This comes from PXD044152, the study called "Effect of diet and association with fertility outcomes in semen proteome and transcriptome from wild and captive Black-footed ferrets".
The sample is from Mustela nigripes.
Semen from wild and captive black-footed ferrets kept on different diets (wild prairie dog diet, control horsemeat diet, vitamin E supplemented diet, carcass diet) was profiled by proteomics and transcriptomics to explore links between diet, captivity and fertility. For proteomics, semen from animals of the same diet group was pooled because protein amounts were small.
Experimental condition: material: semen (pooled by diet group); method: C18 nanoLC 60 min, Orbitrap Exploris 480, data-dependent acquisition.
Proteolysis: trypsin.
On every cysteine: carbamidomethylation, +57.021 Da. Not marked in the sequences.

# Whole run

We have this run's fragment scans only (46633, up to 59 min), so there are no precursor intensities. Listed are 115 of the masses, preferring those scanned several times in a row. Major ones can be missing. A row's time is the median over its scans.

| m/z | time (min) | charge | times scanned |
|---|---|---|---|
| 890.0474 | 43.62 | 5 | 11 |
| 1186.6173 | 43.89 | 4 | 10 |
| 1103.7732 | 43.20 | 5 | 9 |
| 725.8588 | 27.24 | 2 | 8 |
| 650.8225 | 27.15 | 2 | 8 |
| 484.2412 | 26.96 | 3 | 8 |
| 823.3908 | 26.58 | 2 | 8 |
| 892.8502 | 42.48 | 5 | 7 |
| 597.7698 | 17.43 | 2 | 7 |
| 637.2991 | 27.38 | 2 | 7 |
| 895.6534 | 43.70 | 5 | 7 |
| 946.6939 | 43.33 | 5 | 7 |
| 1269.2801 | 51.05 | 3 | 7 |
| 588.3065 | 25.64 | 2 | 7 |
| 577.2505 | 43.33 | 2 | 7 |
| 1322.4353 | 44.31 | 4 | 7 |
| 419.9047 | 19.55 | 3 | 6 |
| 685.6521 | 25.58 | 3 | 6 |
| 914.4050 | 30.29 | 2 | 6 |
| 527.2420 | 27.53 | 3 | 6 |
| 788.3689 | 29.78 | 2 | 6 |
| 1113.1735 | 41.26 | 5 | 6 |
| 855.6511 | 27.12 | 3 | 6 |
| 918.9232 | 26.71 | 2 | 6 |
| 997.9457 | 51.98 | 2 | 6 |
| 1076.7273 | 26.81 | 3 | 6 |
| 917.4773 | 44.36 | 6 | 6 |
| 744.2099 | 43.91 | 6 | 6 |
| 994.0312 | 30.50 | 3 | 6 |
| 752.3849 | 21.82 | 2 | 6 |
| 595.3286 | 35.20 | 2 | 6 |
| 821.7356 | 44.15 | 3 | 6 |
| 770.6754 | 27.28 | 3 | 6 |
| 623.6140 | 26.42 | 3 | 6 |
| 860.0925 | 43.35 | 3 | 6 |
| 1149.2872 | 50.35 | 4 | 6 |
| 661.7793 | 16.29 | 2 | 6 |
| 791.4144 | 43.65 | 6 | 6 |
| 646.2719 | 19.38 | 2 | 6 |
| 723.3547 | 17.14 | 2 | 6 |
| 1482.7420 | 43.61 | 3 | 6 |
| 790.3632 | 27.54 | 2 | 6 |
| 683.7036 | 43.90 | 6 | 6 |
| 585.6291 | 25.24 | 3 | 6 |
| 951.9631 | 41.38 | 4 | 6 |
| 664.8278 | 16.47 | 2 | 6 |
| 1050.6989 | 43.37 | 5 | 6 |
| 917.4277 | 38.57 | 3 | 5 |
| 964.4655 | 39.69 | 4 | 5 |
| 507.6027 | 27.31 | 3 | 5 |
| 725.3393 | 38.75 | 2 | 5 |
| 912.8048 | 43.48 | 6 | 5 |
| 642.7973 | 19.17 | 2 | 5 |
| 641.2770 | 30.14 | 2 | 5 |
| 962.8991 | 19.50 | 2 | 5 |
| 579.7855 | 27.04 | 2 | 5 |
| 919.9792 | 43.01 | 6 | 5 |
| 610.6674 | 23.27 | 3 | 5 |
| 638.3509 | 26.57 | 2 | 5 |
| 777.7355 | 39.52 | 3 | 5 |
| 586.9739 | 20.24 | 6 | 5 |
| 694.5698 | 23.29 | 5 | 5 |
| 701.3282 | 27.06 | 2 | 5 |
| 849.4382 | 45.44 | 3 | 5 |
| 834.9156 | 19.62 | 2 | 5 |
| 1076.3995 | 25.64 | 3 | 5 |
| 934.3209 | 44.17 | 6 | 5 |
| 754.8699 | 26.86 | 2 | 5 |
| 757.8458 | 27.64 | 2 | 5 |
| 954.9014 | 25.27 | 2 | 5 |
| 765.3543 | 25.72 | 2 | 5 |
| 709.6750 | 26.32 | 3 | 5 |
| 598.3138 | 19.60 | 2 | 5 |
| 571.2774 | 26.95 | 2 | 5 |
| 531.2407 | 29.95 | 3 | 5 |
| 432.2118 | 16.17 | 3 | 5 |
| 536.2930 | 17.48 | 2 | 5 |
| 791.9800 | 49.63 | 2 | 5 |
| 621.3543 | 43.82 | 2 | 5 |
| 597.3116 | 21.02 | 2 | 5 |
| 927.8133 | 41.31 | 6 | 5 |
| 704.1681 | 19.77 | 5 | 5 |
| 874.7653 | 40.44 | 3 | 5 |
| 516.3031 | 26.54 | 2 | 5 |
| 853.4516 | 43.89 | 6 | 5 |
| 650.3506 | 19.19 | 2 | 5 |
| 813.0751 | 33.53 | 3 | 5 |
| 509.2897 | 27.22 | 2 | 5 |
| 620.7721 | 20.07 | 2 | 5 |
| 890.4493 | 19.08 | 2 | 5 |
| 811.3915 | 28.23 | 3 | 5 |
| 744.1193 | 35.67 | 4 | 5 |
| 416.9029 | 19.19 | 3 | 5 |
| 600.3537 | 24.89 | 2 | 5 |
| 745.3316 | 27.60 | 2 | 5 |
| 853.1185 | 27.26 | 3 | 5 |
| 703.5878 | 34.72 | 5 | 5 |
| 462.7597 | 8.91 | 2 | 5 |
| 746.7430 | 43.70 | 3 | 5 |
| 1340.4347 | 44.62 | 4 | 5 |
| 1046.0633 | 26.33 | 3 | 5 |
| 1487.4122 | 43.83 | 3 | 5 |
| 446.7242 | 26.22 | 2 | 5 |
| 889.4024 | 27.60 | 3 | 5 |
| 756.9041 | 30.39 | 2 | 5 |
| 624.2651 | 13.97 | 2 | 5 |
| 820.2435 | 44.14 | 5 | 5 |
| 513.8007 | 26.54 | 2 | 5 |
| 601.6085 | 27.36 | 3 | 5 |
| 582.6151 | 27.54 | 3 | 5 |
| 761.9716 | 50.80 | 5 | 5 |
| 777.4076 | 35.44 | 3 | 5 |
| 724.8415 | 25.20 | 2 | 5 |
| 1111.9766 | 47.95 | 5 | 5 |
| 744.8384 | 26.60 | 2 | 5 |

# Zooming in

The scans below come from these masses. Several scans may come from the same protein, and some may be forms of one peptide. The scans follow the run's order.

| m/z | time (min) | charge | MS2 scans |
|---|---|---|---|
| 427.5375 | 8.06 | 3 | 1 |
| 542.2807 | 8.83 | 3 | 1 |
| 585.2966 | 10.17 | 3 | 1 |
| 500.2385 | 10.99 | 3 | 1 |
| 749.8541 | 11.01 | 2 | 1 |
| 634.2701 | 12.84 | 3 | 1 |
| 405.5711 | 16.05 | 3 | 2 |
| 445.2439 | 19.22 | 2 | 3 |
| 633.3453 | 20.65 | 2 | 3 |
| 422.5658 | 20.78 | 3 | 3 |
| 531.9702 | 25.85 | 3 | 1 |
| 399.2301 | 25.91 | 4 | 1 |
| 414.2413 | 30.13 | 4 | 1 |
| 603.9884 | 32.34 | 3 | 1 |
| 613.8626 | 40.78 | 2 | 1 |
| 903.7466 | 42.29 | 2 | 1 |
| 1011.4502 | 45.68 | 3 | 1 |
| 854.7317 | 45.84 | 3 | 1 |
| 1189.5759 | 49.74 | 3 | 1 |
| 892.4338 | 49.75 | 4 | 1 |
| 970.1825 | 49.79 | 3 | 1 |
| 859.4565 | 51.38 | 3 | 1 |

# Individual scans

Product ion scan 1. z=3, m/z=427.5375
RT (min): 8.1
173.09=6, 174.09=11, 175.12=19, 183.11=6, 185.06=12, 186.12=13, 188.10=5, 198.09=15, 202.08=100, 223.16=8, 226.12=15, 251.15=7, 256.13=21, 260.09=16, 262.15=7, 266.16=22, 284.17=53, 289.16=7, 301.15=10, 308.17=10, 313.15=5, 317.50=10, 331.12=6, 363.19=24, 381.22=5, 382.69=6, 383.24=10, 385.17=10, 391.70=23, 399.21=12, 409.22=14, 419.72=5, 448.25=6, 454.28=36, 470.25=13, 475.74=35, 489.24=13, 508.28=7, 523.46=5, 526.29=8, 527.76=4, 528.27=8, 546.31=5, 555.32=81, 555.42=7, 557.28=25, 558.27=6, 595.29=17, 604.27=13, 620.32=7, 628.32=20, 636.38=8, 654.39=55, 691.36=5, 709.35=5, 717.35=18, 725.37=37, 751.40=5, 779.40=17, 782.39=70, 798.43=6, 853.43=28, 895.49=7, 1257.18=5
Assignments:
mz,ion
175.12,y1
262.15,y2
399.21,y3
470.25,y4
557.28,y5
628.32,y6
725.37,y7
363.19,y7(2+)
782.39,y8
391.70,y8(2+)
853.43,y9
475.74,y10(2+)
331.12,b4
382.69,y8-H2O(2+)
198.09,b3-H2O
188.10,a3
226.12,internal PAG
256.13,internal PAS
260.09,internal SGD
Proposed sequence: ASGDPAGPASAHSR - 99%
Protein: Ferritin (FTMT, A0A8U0V3F9, Mustela putorius)

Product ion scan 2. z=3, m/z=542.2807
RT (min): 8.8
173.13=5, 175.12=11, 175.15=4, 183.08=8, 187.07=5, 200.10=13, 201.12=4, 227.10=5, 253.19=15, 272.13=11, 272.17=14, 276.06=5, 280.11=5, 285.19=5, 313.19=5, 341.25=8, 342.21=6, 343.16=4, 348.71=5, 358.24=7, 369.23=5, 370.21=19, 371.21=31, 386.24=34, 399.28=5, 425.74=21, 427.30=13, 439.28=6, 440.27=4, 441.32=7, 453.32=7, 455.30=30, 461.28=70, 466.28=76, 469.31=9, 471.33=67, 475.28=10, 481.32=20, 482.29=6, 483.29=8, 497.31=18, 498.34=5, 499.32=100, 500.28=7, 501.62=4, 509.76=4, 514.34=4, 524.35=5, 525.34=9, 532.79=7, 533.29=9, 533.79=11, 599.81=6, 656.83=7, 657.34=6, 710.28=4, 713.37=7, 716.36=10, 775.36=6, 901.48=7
Assignments:
mz,ion
500.28,y5
716.36,y7
901.48,y9
599.81,y12(2+)
656.83,y14(2+)
713.37,y15(2+)
200.10,b2
313.19,b3
370.21,b4
201.12,y2-NH3
183.08,b2-NH3
285.19,a3
342.21,a4
Proposed sequence: AQIGGPEAGKSEQPGAK - 90%
Protein: Heat shock protein beta-1 (HSPB1, A0A8U0SZT0, Mustela putorius)

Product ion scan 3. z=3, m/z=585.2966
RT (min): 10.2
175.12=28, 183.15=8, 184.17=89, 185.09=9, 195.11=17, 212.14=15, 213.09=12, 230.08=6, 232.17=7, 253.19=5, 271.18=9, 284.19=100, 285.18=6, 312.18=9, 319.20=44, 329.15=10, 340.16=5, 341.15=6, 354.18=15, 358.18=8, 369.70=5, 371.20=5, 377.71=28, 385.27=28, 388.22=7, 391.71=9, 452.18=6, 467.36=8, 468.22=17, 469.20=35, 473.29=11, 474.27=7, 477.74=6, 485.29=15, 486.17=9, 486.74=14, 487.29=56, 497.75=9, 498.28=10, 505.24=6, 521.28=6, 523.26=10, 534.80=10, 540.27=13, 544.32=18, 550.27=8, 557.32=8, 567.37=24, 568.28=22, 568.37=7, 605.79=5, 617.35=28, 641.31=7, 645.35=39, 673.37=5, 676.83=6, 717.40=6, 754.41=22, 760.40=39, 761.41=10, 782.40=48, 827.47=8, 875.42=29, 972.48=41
Assignments:
mz,ion
175.12,y1
473.29,y4
544.32,y5
673.37,y6
760.40,y7
875.42,y8
972.48,y9
486.74,y9(2+)
498.28,b4
645.35,b5
782.40,b6
391.71,b6(2+)
497.75,b8(2+)
605.79,b10(2+)
641.31,b11(2+)
676.83,b12(2+)
477.74,y9-H2O(2+)
617.35,a5
754.41,a6
Proposed sequence: VRQNFHPDSEAAINR - 99%
Protein: Ferritin (FTMT, A0A8U0V3F9, Mustela putorius)

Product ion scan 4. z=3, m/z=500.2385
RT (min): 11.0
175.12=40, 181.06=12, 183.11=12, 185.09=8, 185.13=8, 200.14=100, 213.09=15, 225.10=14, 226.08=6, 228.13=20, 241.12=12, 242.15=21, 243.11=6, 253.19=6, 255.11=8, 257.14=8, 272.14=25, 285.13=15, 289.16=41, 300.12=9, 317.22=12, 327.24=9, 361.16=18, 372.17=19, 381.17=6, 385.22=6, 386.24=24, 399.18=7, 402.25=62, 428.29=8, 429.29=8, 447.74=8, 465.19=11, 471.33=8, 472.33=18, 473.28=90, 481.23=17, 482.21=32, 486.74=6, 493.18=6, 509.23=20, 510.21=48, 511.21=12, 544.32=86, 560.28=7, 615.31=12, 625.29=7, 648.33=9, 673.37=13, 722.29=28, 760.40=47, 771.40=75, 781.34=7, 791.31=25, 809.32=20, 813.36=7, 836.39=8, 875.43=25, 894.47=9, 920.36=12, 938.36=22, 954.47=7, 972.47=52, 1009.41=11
Relative to scan 3, the neutral mass is about 255.17 Da lighter. Shared peaks include that scan's y1, y4, y5, y6, y7, y8, y9 and y9(2+). Shifted by that mass: scan 3's b4 to 243.11 (b2 here).
Assignments:
mz,ion
175.12,y1
289.16,y2
402.25,y3
473.28,y4
544.32,y5
673.37,y6
760.40,y7
875.43,y8
972.47,y9
486.74,y9(2+)
243.11,b2
272.14,y2-NH3
385.22,y3-NH3
954.47,y9-H2O
225.10,b2-H2O
226.08,b2-NH3
372.17,b3-H2O
509.23,b4-H2O
510.21,b4-NH3
722.29,b6-NH3
361.16,b6-H2O(2+)
809.32,b7-NH3
938.36,b8-NH3
1009.41,b9-NH3
185.09,internal PD-CO
185.13,internal AI
200.14,internal IN-CO
213.09,internal PD
228.13,internal IN
257.14,internal FH-CO
285.13,internal FH
300.12,internal PDS
399.18,internal NFH
Proposed sequence: QNFHPDSEAAINR - 99%
Protein: Ferritin (FTMT, A0A8U0V3F9, Mustela putorius)

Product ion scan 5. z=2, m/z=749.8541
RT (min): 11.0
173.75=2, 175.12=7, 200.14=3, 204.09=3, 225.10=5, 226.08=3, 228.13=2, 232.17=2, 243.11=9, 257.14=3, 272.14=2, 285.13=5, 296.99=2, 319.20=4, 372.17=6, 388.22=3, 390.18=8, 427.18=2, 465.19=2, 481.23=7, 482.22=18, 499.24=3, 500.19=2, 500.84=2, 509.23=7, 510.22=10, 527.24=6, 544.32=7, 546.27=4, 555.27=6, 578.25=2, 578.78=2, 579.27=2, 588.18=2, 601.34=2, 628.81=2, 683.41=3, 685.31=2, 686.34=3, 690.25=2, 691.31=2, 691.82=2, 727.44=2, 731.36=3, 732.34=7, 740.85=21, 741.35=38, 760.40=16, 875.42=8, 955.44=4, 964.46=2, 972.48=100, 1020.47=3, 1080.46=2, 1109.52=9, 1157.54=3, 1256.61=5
Same neutral mass as scan 4, at another charge and at about the same time. Shared peaks include that scan's b2, y1, y5, y7, y8 and y9.
Assignments:
mz,ion
175.12,y1
544.32,y5
760.40,y7
875.42,y8
972.48,y9
555.27,y10(2+)
1256.61,y11
628.81,y11(2+)
243.11,b2
390.18,b3
527.24,b4
272.14,y2-NH3
955.44,y9-NH3
546.27,y10-H2O(2+)
225.10,b2-H2O
226.08,b2-NH3
372.17,b3-H2O
509.23,b4-H2O
510.22,b4-NH3
499.24,a4
740.85,parent-H2O(2+)
741.35,parent-NH3(2+)
200.14,internal IN-CO
228.13,internal IN
257.14,internal FH-CO
285.13,internal FH
Proposed sequence: QNFHPDSEAAINR - 99%
Protein: Ferritin (FTMT, A0A8U0V3F9, Mustela putorius)

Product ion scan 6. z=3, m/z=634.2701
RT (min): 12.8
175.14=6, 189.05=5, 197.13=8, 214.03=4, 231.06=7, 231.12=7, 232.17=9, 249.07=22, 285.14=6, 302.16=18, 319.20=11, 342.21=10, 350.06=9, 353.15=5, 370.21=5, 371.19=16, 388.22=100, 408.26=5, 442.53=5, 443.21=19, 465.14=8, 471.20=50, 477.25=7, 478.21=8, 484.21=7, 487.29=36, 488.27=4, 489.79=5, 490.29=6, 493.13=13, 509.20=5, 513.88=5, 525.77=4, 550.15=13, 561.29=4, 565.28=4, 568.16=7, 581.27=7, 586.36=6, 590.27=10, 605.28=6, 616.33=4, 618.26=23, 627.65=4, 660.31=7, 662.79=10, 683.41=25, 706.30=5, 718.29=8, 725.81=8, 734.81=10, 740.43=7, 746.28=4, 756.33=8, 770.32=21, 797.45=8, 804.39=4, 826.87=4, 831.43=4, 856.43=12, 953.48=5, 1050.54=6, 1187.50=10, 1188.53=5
Assignments:
mz,ion
249.07,y2
231.06,b2
509.20,b9(2+)
1187.50,b11
662.79,b12(2+)
706.30,b13(2+)
734.81,b14(2+)
770.32,b15(2+)
826.87,b16(2+)
478.21,b4-H2O
725.81,b14-H2O(2+)
Proposed sequence: DDKHGGYEDAVHSGALDD - 90%
Protein: T-complex protein 1 subunit alpha (TCP1, M3Y0Y0, Mustela putorius)

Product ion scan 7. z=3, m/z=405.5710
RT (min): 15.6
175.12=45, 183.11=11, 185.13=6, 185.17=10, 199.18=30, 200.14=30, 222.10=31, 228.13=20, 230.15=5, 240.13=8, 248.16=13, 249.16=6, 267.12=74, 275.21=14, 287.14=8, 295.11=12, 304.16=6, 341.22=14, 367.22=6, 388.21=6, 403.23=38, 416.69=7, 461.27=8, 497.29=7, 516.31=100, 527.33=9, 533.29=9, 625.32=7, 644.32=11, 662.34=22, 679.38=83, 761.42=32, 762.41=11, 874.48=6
Assignments:
mz,ion
275.21,y2
533.29,y4
662.34,y5
761.42,y6
874.48,y7
341.22,b3
644.32,y5-H2O
199.18,a2
Proposed sequence: IINLVEEEKK - 90%
Protein: Thioredoxin domain-containing protein 3 (NME8, A0A8U0NWH6, Mustela putorius)

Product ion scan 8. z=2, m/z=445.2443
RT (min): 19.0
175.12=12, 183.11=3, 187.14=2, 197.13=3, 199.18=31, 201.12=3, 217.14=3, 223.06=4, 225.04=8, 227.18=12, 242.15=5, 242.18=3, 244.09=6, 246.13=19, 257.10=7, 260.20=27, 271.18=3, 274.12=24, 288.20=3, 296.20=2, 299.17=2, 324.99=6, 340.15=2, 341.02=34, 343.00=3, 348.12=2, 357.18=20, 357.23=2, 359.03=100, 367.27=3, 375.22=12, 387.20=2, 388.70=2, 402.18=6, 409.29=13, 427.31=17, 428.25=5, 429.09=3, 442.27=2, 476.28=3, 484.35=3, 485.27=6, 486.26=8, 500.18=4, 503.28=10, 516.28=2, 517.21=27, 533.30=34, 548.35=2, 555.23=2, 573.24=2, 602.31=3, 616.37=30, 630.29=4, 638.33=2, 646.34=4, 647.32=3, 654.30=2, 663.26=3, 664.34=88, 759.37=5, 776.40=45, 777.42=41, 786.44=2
Assignments:
mz,ion
260.20,y2
375.22,y3
503.28,y4
616.37,y5
776.40,y6
388.70,y6(2+)
274.12,b2
387.20,b3
630.29,b5
242.18,y2-H2O
485.27,y4-H2O
486.26,y4-NH3
759.37,y6-NH3
246.13,a2
357.18,internal LQD
402.18,internal CLQ
517.21,internal CLQD
Proposed sequence: ICLQDIK - 98%
Protein: Ferritin (FTMT, A0A8U0V3F9, Mustela putorius)

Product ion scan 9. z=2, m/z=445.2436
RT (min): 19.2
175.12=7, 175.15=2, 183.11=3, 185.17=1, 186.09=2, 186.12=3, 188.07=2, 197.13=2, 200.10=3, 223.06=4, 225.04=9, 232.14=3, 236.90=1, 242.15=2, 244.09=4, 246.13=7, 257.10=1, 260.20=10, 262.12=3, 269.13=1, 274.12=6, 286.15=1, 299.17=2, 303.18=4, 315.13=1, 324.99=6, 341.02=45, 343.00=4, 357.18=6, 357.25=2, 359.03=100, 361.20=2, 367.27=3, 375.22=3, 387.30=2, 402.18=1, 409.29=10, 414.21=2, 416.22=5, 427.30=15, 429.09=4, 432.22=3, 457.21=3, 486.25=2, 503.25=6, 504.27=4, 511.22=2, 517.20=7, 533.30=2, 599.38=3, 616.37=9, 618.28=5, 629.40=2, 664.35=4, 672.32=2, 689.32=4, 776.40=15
The same precursor as scan 8 and at about the same time. Shared peaks include that scan's b2, y2, y3, y5 and y6.
Assignments:
mz,ion
260.20,y2
375.22,y3
616.37,y5
776.40,y6
274.12,b2
486.25,y4-NH3
246.13,a2
Proposed sequence: ICLQDIK - 85%; alternatively none of these - 15%
Protein: Ferritin (FTMT, A0A8U0V3F9, Mustela putorius)
Likely co-fragmented peptide: NVQDAIADAEQR/3 at m/z 443.88, with y1 175.12, y2 303.18, y3 432.22, y4 503.25, y5 618.28, y6 689.32

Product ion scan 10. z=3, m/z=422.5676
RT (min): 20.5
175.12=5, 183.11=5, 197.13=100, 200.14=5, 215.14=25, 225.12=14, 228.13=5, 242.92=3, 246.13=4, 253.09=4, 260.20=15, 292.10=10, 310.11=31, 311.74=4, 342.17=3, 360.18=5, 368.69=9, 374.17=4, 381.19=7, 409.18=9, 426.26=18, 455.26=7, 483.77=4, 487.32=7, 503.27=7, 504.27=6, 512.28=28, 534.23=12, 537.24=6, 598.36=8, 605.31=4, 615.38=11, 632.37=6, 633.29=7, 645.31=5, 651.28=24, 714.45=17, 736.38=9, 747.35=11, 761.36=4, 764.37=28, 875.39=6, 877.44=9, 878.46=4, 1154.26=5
Assignments:
mz,ion
260.20,y2
487.32,y4
615.38,y5
714.45,y6
426.26,y7(2+)
512.28,y9(2+)
598.36,y5-NH3
503.27,y9-H2O(2+)
225.12,b2-H2O
534.23,b5-H2O
761.36,b7-H2O
381.19,b7-H2O(2+)
215.14,a2
310.11,internal GDH
409.18,internal GDHV
455.26,internal VQNL
Proposed sequence: ELGDHVQNLIK - 99%
Protein: Ferritin (FTMT, A0A8U0V3F9, Mustela putorius)

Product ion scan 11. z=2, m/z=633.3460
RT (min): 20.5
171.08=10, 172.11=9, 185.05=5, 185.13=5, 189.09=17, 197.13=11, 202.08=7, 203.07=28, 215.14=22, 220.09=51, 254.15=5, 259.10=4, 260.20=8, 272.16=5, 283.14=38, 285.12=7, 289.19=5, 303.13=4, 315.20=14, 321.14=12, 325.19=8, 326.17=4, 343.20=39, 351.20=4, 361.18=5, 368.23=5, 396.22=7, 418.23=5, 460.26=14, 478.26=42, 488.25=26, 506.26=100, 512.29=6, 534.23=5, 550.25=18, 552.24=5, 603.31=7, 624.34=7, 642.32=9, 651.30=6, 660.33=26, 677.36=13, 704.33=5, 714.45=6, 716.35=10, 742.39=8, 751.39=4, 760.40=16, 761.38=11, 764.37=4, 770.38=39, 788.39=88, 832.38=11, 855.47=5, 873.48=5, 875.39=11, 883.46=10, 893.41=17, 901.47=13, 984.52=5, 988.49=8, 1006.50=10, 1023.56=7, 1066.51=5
The same neutral mass as scan 10, at another charge and at about the same time. Recurring here: that scan's y2, y6 and y9(2+).
Assignments:
mz,ion
260.20,y2
714.45,y6
1023.56,y9
512.29,y9(2+)
552.24,b5
893.41,b8
1006.50,b9
534.23,b5-H2O
875.39,b8-H2O
988.49,b9-H2O
215.14,a2
272.16,a3
624.34,parent-H2O(2+)
Proposed sequence: ELGDHVQNLIK - 90%
Protein: Ferritin (FTMT, A0A8U0V3F9, Mustela putorius)

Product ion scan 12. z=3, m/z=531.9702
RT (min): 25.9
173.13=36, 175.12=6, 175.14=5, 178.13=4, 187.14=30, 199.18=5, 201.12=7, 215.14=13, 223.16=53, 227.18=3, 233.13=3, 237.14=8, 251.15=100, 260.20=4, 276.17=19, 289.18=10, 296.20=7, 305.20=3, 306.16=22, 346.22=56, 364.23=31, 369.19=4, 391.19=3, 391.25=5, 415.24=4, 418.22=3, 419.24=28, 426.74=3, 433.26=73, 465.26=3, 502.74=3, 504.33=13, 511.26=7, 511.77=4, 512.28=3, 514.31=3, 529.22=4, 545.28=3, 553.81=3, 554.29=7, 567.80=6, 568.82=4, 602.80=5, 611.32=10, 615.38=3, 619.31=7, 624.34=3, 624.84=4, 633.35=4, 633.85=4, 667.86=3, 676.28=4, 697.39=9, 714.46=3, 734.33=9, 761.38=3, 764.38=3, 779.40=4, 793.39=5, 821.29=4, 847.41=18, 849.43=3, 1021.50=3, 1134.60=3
Compared with scan 10, the neutral mass is about 328.21 Da heavier. Recurring here: scan 10's y2, y5, y6 and y9(2+).
Assignments:
mz,ion
260.20,y2
187.14,y3(2+)
615.38,y5
714.46,y6
512.28,y9(2+)
568.82,y10(2+)
633.35,y11(2+)
697.39,y12(2+)
465.26,y12(3+)
201.12,b2
554.29,b10(2+)
611.32,b11(2+)
667.86,b12(2+)
624.34,y11-H2O(2+)
624.84,y11-NH3(2+)
545.28,b10-H2O(2+)
602.80,b11-NH3(2+)
173.13,a2
633.85,y11(2+) isotope
Proposed sequence: SIKELGDHVQNLIK - 99%
Protein: Ferritin (FTMT, A0A8U0V3F9, Mustela putorius)

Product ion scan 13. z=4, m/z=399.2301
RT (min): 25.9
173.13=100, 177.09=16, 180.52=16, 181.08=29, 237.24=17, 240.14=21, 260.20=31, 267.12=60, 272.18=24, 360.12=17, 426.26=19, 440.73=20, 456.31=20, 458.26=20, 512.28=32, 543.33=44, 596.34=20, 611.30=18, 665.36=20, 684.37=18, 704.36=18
The same neutral mass as scan 12, in a different charge state and at about the same time. Recurring here: that scan's b11(2+), y2 and y9(2+).
Assignments:
mz,ion
260.20,y2
426.26,y7(2+)
512.28,y9(2+)
458.26,b4
440.73,b8(2+)
611.30,b11(2+)
173.13,a2
Proposed sequence: SIKELGDHVQNLIK - 90%
Protein: Ferritin (FTMT, A0A8U0V3F9, Mustela putorius)

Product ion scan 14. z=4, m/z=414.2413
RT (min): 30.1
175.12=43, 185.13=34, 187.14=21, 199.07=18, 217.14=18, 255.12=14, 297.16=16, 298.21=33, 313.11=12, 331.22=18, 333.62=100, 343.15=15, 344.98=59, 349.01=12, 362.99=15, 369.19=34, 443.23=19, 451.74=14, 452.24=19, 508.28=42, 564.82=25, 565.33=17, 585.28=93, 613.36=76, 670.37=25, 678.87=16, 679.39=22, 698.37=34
Assignments:
mz,ion
175.12,y1
331.22,y2
451.74,y7(2+)
508.28,y8(2+)
564.82,y9(2+)
613.36,y10(2+)
678.87,y11(2+)
185.13,b2
298.21,b3
443.23,y7-NH3(2+)
670.37,y11-NH3(2+)
Proposed sequence: IALMPLLQAEKDRR - 99%
Protein: NADH dehydrogenase [ubiquinone] 1 alpha subcomplex subunit 13 (NDUFA13, A0A8U0MZF8, Mustela putorius)

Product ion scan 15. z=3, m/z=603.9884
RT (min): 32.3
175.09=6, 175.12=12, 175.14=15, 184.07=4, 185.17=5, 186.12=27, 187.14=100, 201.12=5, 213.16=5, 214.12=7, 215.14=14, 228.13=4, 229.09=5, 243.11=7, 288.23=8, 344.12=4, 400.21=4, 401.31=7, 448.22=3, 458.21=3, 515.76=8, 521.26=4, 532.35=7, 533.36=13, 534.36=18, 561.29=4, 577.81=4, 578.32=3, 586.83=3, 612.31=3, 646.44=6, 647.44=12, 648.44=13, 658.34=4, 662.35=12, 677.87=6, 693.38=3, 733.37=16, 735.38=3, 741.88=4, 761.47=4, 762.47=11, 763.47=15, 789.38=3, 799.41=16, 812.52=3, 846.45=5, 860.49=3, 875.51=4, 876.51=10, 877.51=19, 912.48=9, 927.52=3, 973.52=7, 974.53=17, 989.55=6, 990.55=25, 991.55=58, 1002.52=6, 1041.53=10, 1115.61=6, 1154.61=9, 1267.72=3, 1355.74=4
Assignments:
mz,ion
175.12,y1
448.22,y4
561.29,y5
662.35,y6
799.41,y7
400.21,y7(2+)
912.48,y8
1041.53,y9
521.26,y9(2+)
1154.61,y10
577.81,y10(2+)
1267.72,y11
677.87,y12(2+)
214.12,b2
733.37,y13-NH3(2+)
186.12,a2
Proposed sequence: NVNQSLLELHTLASDR - 99%
Protein: Ferritin (FTMT, A0A8U0V3F9, Mustela putorius)

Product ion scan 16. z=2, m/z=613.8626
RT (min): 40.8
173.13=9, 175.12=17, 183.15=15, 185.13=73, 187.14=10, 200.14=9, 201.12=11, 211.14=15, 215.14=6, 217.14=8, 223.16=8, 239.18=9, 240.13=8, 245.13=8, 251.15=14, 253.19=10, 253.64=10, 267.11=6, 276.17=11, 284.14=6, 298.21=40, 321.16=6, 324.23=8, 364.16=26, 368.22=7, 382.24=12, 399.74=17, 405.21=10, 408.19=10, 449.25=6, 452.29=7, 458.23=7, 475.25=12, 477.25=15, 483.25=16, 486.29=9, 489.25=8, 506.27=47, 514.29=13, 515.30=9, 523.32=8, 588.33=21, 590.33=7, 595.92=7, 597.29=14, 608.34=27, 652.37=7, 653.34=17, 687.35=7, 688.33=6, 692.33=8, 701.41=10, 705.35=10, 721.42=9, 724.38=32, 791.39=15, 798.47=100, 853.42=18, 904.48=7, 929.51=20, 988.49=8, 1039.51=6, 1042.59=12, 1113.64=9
Against scan 14, this peptide measures about 427.23 Da lighter. Recurring here: scan 14's b2 and b3. Shifted by that mass, divided by the ion's charge: that scan's y10(2+) to 399.74 (y7(2+) here).
Assignments:
mz,ion
475.25,y4
588.33,y5
701.41,y6
798.47,y7
399.74,y7(2+)
929.51,y8
1042.59,y9
1113.64,y10
185.13,b2
298.21,b3
324.23,internal PLL
452.29,internal PLLQ
523.32,internal PLLQA
652.37,internal PLLQAE
Proposed sequence: IALMPLLQAEK - 99%
Protein: NADH dehydrogenase [ubiquinone] 1 alpha subcomplex subunit 13 (NDUFA13, A0A8U0MZF8, Mustela putorius)
Likely co-fragmented peptide: KFDLNSPWEAFPAYR/3 at m/z 614.31, with y1 175.12, b2 276.17, y4 506.27, y5 653.34, b6 705.35, y6 724.38, y7 853.42, b8 988.49

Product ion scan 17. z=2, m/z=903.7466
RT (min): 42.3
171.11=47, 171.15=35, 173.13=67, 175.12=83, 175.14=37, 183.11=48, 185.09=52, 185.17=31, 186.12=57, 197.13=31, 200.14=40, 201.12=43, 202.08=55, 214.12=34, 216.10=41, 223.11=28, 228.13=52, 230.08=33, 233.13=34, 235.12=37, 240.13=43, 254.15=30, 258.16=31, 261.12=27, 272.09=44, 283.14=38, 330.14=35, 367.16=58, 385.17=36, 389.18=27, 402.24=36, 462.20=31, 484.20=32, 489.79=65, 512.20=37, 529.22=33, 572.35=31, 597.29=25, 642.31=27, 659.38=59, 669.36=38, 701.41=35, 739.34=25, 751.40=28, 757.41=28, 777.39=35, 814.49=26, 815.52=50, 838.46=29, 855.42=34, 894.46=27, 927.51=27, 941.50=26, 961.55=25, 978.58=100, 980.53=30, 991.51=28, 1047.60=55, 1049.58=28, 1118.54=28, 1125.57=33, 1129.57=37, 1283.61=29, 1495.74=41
Assignments: -
Proposed sequence: unknown

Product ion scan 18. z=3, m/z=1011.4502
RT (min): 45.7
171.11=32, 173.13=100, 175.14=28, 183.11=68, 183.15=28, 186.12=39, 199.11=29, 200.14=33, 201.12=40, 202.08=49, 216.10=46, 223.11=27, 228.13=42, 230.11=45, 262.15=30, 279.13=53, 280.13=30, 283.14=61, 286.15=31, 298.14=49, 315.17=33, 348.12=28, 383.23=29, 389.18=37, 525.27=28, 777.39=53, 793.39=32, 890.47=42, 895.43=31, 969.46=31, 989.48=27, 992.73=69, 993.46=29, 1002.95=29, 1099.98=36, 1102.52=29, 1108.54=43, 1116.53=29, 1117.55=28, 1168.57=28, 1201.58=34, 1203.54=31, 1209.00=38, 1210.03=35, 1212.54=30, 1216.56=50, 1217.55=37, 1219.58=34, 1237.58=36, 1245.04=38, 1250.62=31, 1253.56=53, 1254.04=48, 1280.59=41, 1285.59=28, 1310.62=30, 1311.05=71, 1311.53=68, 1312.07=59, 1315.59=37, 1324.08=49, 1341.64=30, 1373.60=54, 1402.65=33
Assignments: -
Proposed sequence: no reliable match

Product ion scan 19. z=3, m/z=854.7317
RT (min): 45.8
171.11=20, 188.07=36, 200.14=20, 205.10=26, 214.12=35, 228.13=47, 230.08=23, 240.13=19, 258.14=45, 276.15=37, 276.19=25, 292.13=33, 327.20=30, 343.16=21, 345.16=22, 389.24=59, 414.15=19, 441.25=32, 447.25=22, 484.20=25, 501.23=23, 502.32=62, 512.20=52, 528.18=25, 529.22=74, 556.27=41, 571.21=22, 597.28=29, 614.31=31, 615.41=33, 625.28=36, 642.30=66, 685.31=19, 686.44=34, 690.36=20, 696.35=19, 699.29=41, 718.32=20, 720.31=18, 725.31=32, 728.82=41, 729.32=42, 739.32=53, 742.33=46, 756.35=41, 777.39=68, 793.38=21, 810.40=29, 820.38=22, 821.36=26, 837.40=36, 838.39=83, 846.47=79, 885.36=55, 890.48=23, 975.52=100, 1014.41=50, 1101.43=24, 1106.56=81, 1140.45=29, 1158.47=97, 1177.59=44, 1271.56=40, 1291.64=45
Assignments:
mz,ion
276.15,y2
389.24,y3
502.32,y4
615.41,y5
686.44,y6
846.47,y7
975.52,y8
1106.56,y9
1177.59,y10
1291.64,y11
699.29,b6
885.36,b7
1014.41,b8
1101.43,b9
1158.47,b10
1271.56,b11
728.82,b13(2+)
258.14,y2-H2O
1140.45,b10-H2O
720.31,b13-NH3(2+)
171.11,internal GL
200.14,internal LN-CO
228.13,internal LN
345.16,internal CAL
729.32,b13(2+) isotope
Proposed sequence: KPDQDDWESGLNAMECALLLEK - 99%
Protein: Ferritin (FTMT, A0A8U0V3F9, Mustela putorius)

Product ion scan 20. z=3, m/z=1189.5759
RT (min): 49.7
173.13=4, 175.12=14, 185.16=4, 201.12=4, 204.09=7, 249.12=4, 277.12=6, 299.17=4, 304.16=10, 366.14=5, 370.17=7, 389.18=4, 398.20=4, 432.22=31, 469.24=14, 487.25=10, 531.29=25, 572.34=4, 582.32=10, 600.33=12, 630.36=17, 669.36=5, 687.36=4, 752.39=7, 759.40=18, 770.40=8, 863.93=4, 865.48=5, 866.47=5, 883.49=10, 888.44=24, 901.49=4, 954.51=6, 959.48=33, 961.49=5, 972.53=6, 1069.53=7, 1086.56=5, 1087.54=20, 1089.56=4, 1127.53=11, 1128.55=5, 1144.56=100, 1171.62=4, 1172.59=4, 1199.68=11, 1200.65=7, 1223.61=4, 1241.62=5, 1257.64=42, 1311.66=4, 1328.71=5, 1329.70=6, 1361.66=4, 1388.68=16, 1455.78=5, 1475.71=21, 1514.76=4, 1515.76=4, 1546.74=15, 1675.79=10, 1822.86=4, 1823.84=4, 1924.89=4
Assignments:
mz,ion
175.12,y1
304.16,y2
432.22,y3
531.29,y4
630.36,y5
759.40,y6
888.44,y7
959.48,y8
1087.54,y9
1144.56,y10
1257.64,y11
1388.68,y12
1475.71,y13
1546.74,y14
1675.79,y15
1822.86,y16
487.25,b6
600.33,b7
687.36,b8
901.49,b10
972.53,b11
1086.56,b12
1199.68,b13
1328.71,b14
1514.76,b16
1127.53,y10-NH3
370.17,b5-H2O
469.24,b6-H2O
582.32,b7-H2O
669.36,b8-H2O
770.40,b9-H2O
883.49,b10-H2O
954.51,b11-H2O
1311.66,b14-NH3
173.13,internal TV-CO
201.12,internal TV
249.12,internal TF
277.12,internal FE
299.17,internal LAN
1515.76,b16 isotope
Proposed sequence: ASGATVLSTLANLEGEETFEASMLGQAEEVVQER - 99%
Protein: T-complex protein 1 subunit alpha (TCP1, M3Y0Y0, Mustela putorius)

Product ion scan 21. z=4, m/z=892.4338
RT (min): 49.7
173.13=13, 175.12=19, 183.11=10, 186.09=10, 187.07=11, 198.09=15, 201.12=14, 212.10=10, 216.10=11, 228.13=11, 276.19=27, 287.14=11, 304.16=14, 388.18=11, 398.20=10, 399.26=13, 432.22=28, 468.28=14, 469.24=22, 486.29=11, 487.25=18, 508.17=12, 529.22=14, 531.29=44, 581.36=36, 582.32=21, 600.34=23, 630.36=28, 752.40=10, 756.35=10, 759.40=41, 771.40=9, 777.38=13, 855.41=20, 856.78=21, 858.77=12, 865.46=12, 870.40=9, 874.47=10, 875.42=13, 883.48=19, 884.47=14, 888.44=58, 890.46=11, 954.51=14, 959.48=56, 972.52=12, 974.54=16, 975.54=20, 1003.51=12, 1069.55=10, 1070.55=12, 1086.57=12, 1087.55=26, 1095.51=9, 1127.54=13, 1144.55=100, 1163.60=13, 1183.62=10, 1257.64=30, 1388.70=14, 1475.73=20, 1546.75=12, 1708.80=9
The same neutral mass as scan 20, in a different charge state and at about the same time. Recurring here: scan 20's y7, y8, y9, y10, y11, y12, y13 and y14.
Assignments:
mz,ion
175.12,y1
304.16,y2
432.22,y3
531.29,y4
630.36,y5
759.40,y6
888.44,y7
959.48,y8
1087.55,y9
1144.55,y10
1257.64,y11
1388.70,y12
1475.73,y13
1546.75,y14
216.10,b3
287.14,b4
388.18,b5
487.25,b6
600.34,b7
972.52,b11
1086.57,b12
1127.54,y10-NH3
198.09,b3-H2O
469.24,b6-H2O
582.32,b7-H2O
883.48,b10-H2O
954.51,b11-H2O
1069.55,b12-NH3
173.13,internal TV-CO
183.11,internal TV-H2O
186.09,internal AN
187.07,internal EG
201.12,internal TV
228.13,internal NL
Proposed sequence: ASGATVLSTLANLEGEETFEASMLGQAEEVVQER - 99%
Protein: T-complex protein 1 subunit alpha (TCP1, M3Y0Y0, Mustela putorius)

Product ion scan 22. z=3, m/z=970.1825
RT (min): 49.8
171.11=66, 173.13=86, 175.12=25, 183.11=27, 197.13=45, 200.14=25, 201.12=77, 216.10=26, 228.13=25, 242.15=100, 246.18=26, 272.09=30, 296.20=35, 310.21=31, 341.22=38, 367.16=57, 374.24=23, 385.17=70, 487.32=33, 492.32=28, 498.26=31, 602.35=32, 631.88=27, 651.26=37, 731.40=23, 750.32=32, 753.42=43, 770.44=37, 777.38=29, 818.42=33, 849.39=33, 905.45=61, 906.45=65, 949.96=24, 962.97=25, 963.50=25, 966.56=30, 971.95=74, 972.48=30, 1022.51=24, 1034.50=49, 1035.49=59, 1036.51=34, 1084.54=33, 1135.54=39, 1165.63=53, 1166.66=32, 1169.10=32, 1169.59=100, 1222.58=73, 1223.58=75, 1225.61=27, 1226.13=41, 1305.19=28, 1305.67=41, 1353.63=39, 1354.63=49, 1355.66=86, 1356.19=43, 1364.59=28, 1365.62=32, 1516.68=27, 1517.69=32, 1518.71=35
Assignments:
mz,ion
246.18,y2
374.24,y3
487.32,y4
602.35,y5
731.40,y6
818.42,y7
905.45,y8
1034.50,y9
1135.54,y10
1222.58,y11
1353.63,y12
1516.68,y13
171.11,b2
242.15,b3
341.22,b4
770.44,b8
966.56,b10
750.32,y13-NH3(2+)
906.45,y16-H2O(2+)
962.97,y17-H2O(2+)
1225.61,y22-NH3(2+)
753.42,b8-NH3
310.21,internal LPV
1223.58,y11 isotope
1354.63,y12 isotope
1517.69,y13 isotope
1518.71,y13 2nd isotope
Proposed sequence: AVAVTNTLPVLLSLYMSTESSEDLQVK - 99%
Protein: Sperm-associated antigen 6 (SPAG6, M3YKW8, Mustela putorius)

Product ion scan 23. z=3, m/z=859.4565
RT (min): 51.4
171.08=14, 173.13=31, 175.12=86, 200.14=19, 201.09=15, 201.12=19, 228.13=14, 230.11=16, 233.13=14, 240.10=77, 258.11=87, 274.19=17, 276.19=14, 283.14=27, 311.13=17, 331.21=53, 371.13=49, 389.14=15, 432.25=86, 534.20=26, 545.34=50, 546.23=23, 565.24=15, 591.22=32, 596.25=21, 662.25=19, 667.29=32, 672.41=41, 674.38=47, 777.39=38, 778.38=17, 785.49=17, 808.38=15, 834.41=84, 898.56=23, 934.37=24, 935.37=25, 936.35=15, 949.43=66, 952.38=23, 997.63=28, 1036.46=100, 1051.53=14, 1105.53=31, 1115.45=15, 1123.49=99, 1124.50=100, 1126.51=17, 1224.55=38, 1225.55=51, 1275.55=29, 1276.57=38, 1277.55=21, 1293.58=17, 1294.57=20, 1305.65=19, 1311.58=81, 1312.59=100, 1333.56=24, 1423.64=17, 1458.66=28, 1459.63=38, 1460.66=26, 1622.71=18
Assignments:
mz,ion
175.12,y1
672.41,y6
785.49,y7
898.56,y8
997.63,y9
201.09,b2
596.25,b13(2+)
667.29,b15(2+)
Proposed sequence: EAAHAQAEGPGDGAAFVVLLAEALLR - 90%
Protein: T-complex protein 1 subunit theta-like 2 (CCT8L2, A0A8U0SG49, Mustela putorius)

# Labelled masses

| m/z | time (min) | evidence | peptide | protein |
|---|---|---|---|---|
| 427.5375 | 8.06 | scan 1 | ASGDPAGPASAHSR | FTMT |
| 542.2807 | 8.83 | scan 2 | AQIGGPEAGKSEQPGAK | HSPB1 |
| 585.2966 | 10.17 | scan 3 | VRQNFHPDSEAAINR | FTMT |
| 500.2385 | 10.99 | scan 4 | QNFHPDSEAAINR | FTMT |
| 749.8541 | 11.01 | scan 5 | QNFHPDSEAAINR | FTMT |
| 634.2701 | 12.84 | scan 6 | DDKHGGYEDAVHSGALDD | TCP1 |
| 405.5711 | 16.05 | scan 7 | IINLVEEEKK | NME8 |
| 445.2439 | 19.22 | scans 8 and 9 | ICLQDIK | FTMT |
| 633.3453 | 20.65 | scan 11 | ELGDHVQNLIK | FTMT |
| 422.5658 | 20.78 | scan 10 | ELGDHVQNLIK | FTMT |
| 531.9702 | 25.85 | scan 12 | SIKELGDHVQNLIK | FTMT |
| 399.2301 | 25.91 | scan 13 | SIKELGDHVQNLIK | FTMT |
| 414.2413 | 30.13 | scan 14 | IALMPLLQAEKDRR | NDUFA13 |
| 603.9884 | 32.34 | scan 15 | NVNQSLLELHTLASDR | FTMT |
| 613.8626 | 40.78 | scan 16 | IALMPLLQAEK | NDUFA13 |
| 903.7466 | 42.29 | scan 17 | unknown | - |
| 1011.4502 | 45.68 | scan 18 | unknown | - |
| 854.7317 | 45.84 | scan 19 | KPDQDDWESGLNAMECALLLEK | FTMT |
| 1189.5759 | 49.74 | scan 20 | ASGATVLSTLANLEGEETFEASMLGQAEEVVQER | TCP1 |
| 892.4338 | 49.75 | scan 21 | ASGATVLSTLANLEGEETFEASMLGQAEEVVQER | TCP1 |
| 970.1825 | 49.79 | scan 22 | AVAVTNTLPVLLSLYMSTESSEDLQVK | SPAG6 |
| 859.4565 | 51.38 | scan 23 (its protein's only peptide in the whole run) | EAAHAQAEGPGDGAAFVVLLAEALLR | CCT8L2 (rests on one peptide) |

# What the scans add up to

- Scans 1, 3, 4, 5, 8, 9, 10, 11, 12, 13, 15 and 19: 8 peptides of Ferritin (FTMT, A0A8U0V3F9, Mustela putorius). These scans cover residues 54-82, 140-184 and 204-217 of its 242 residues.
- Scans 6, 20 and 21: 2 peptides of T-complex protein 1 subunit alpha (TCP1, M3Y0Y0, Mustela putorius). These scans cover residues 322-355 and 539-556 of its 556 residues.
- Scans 14 and 16: 2 peptides of NADH dehydrogenase [ubiquinone] 1 alpha subcomplex subunit 13 (NDUFA13, A0A8U0MZF8, Mustela putorius). These scans cover residues 69-82 of its 144 residues.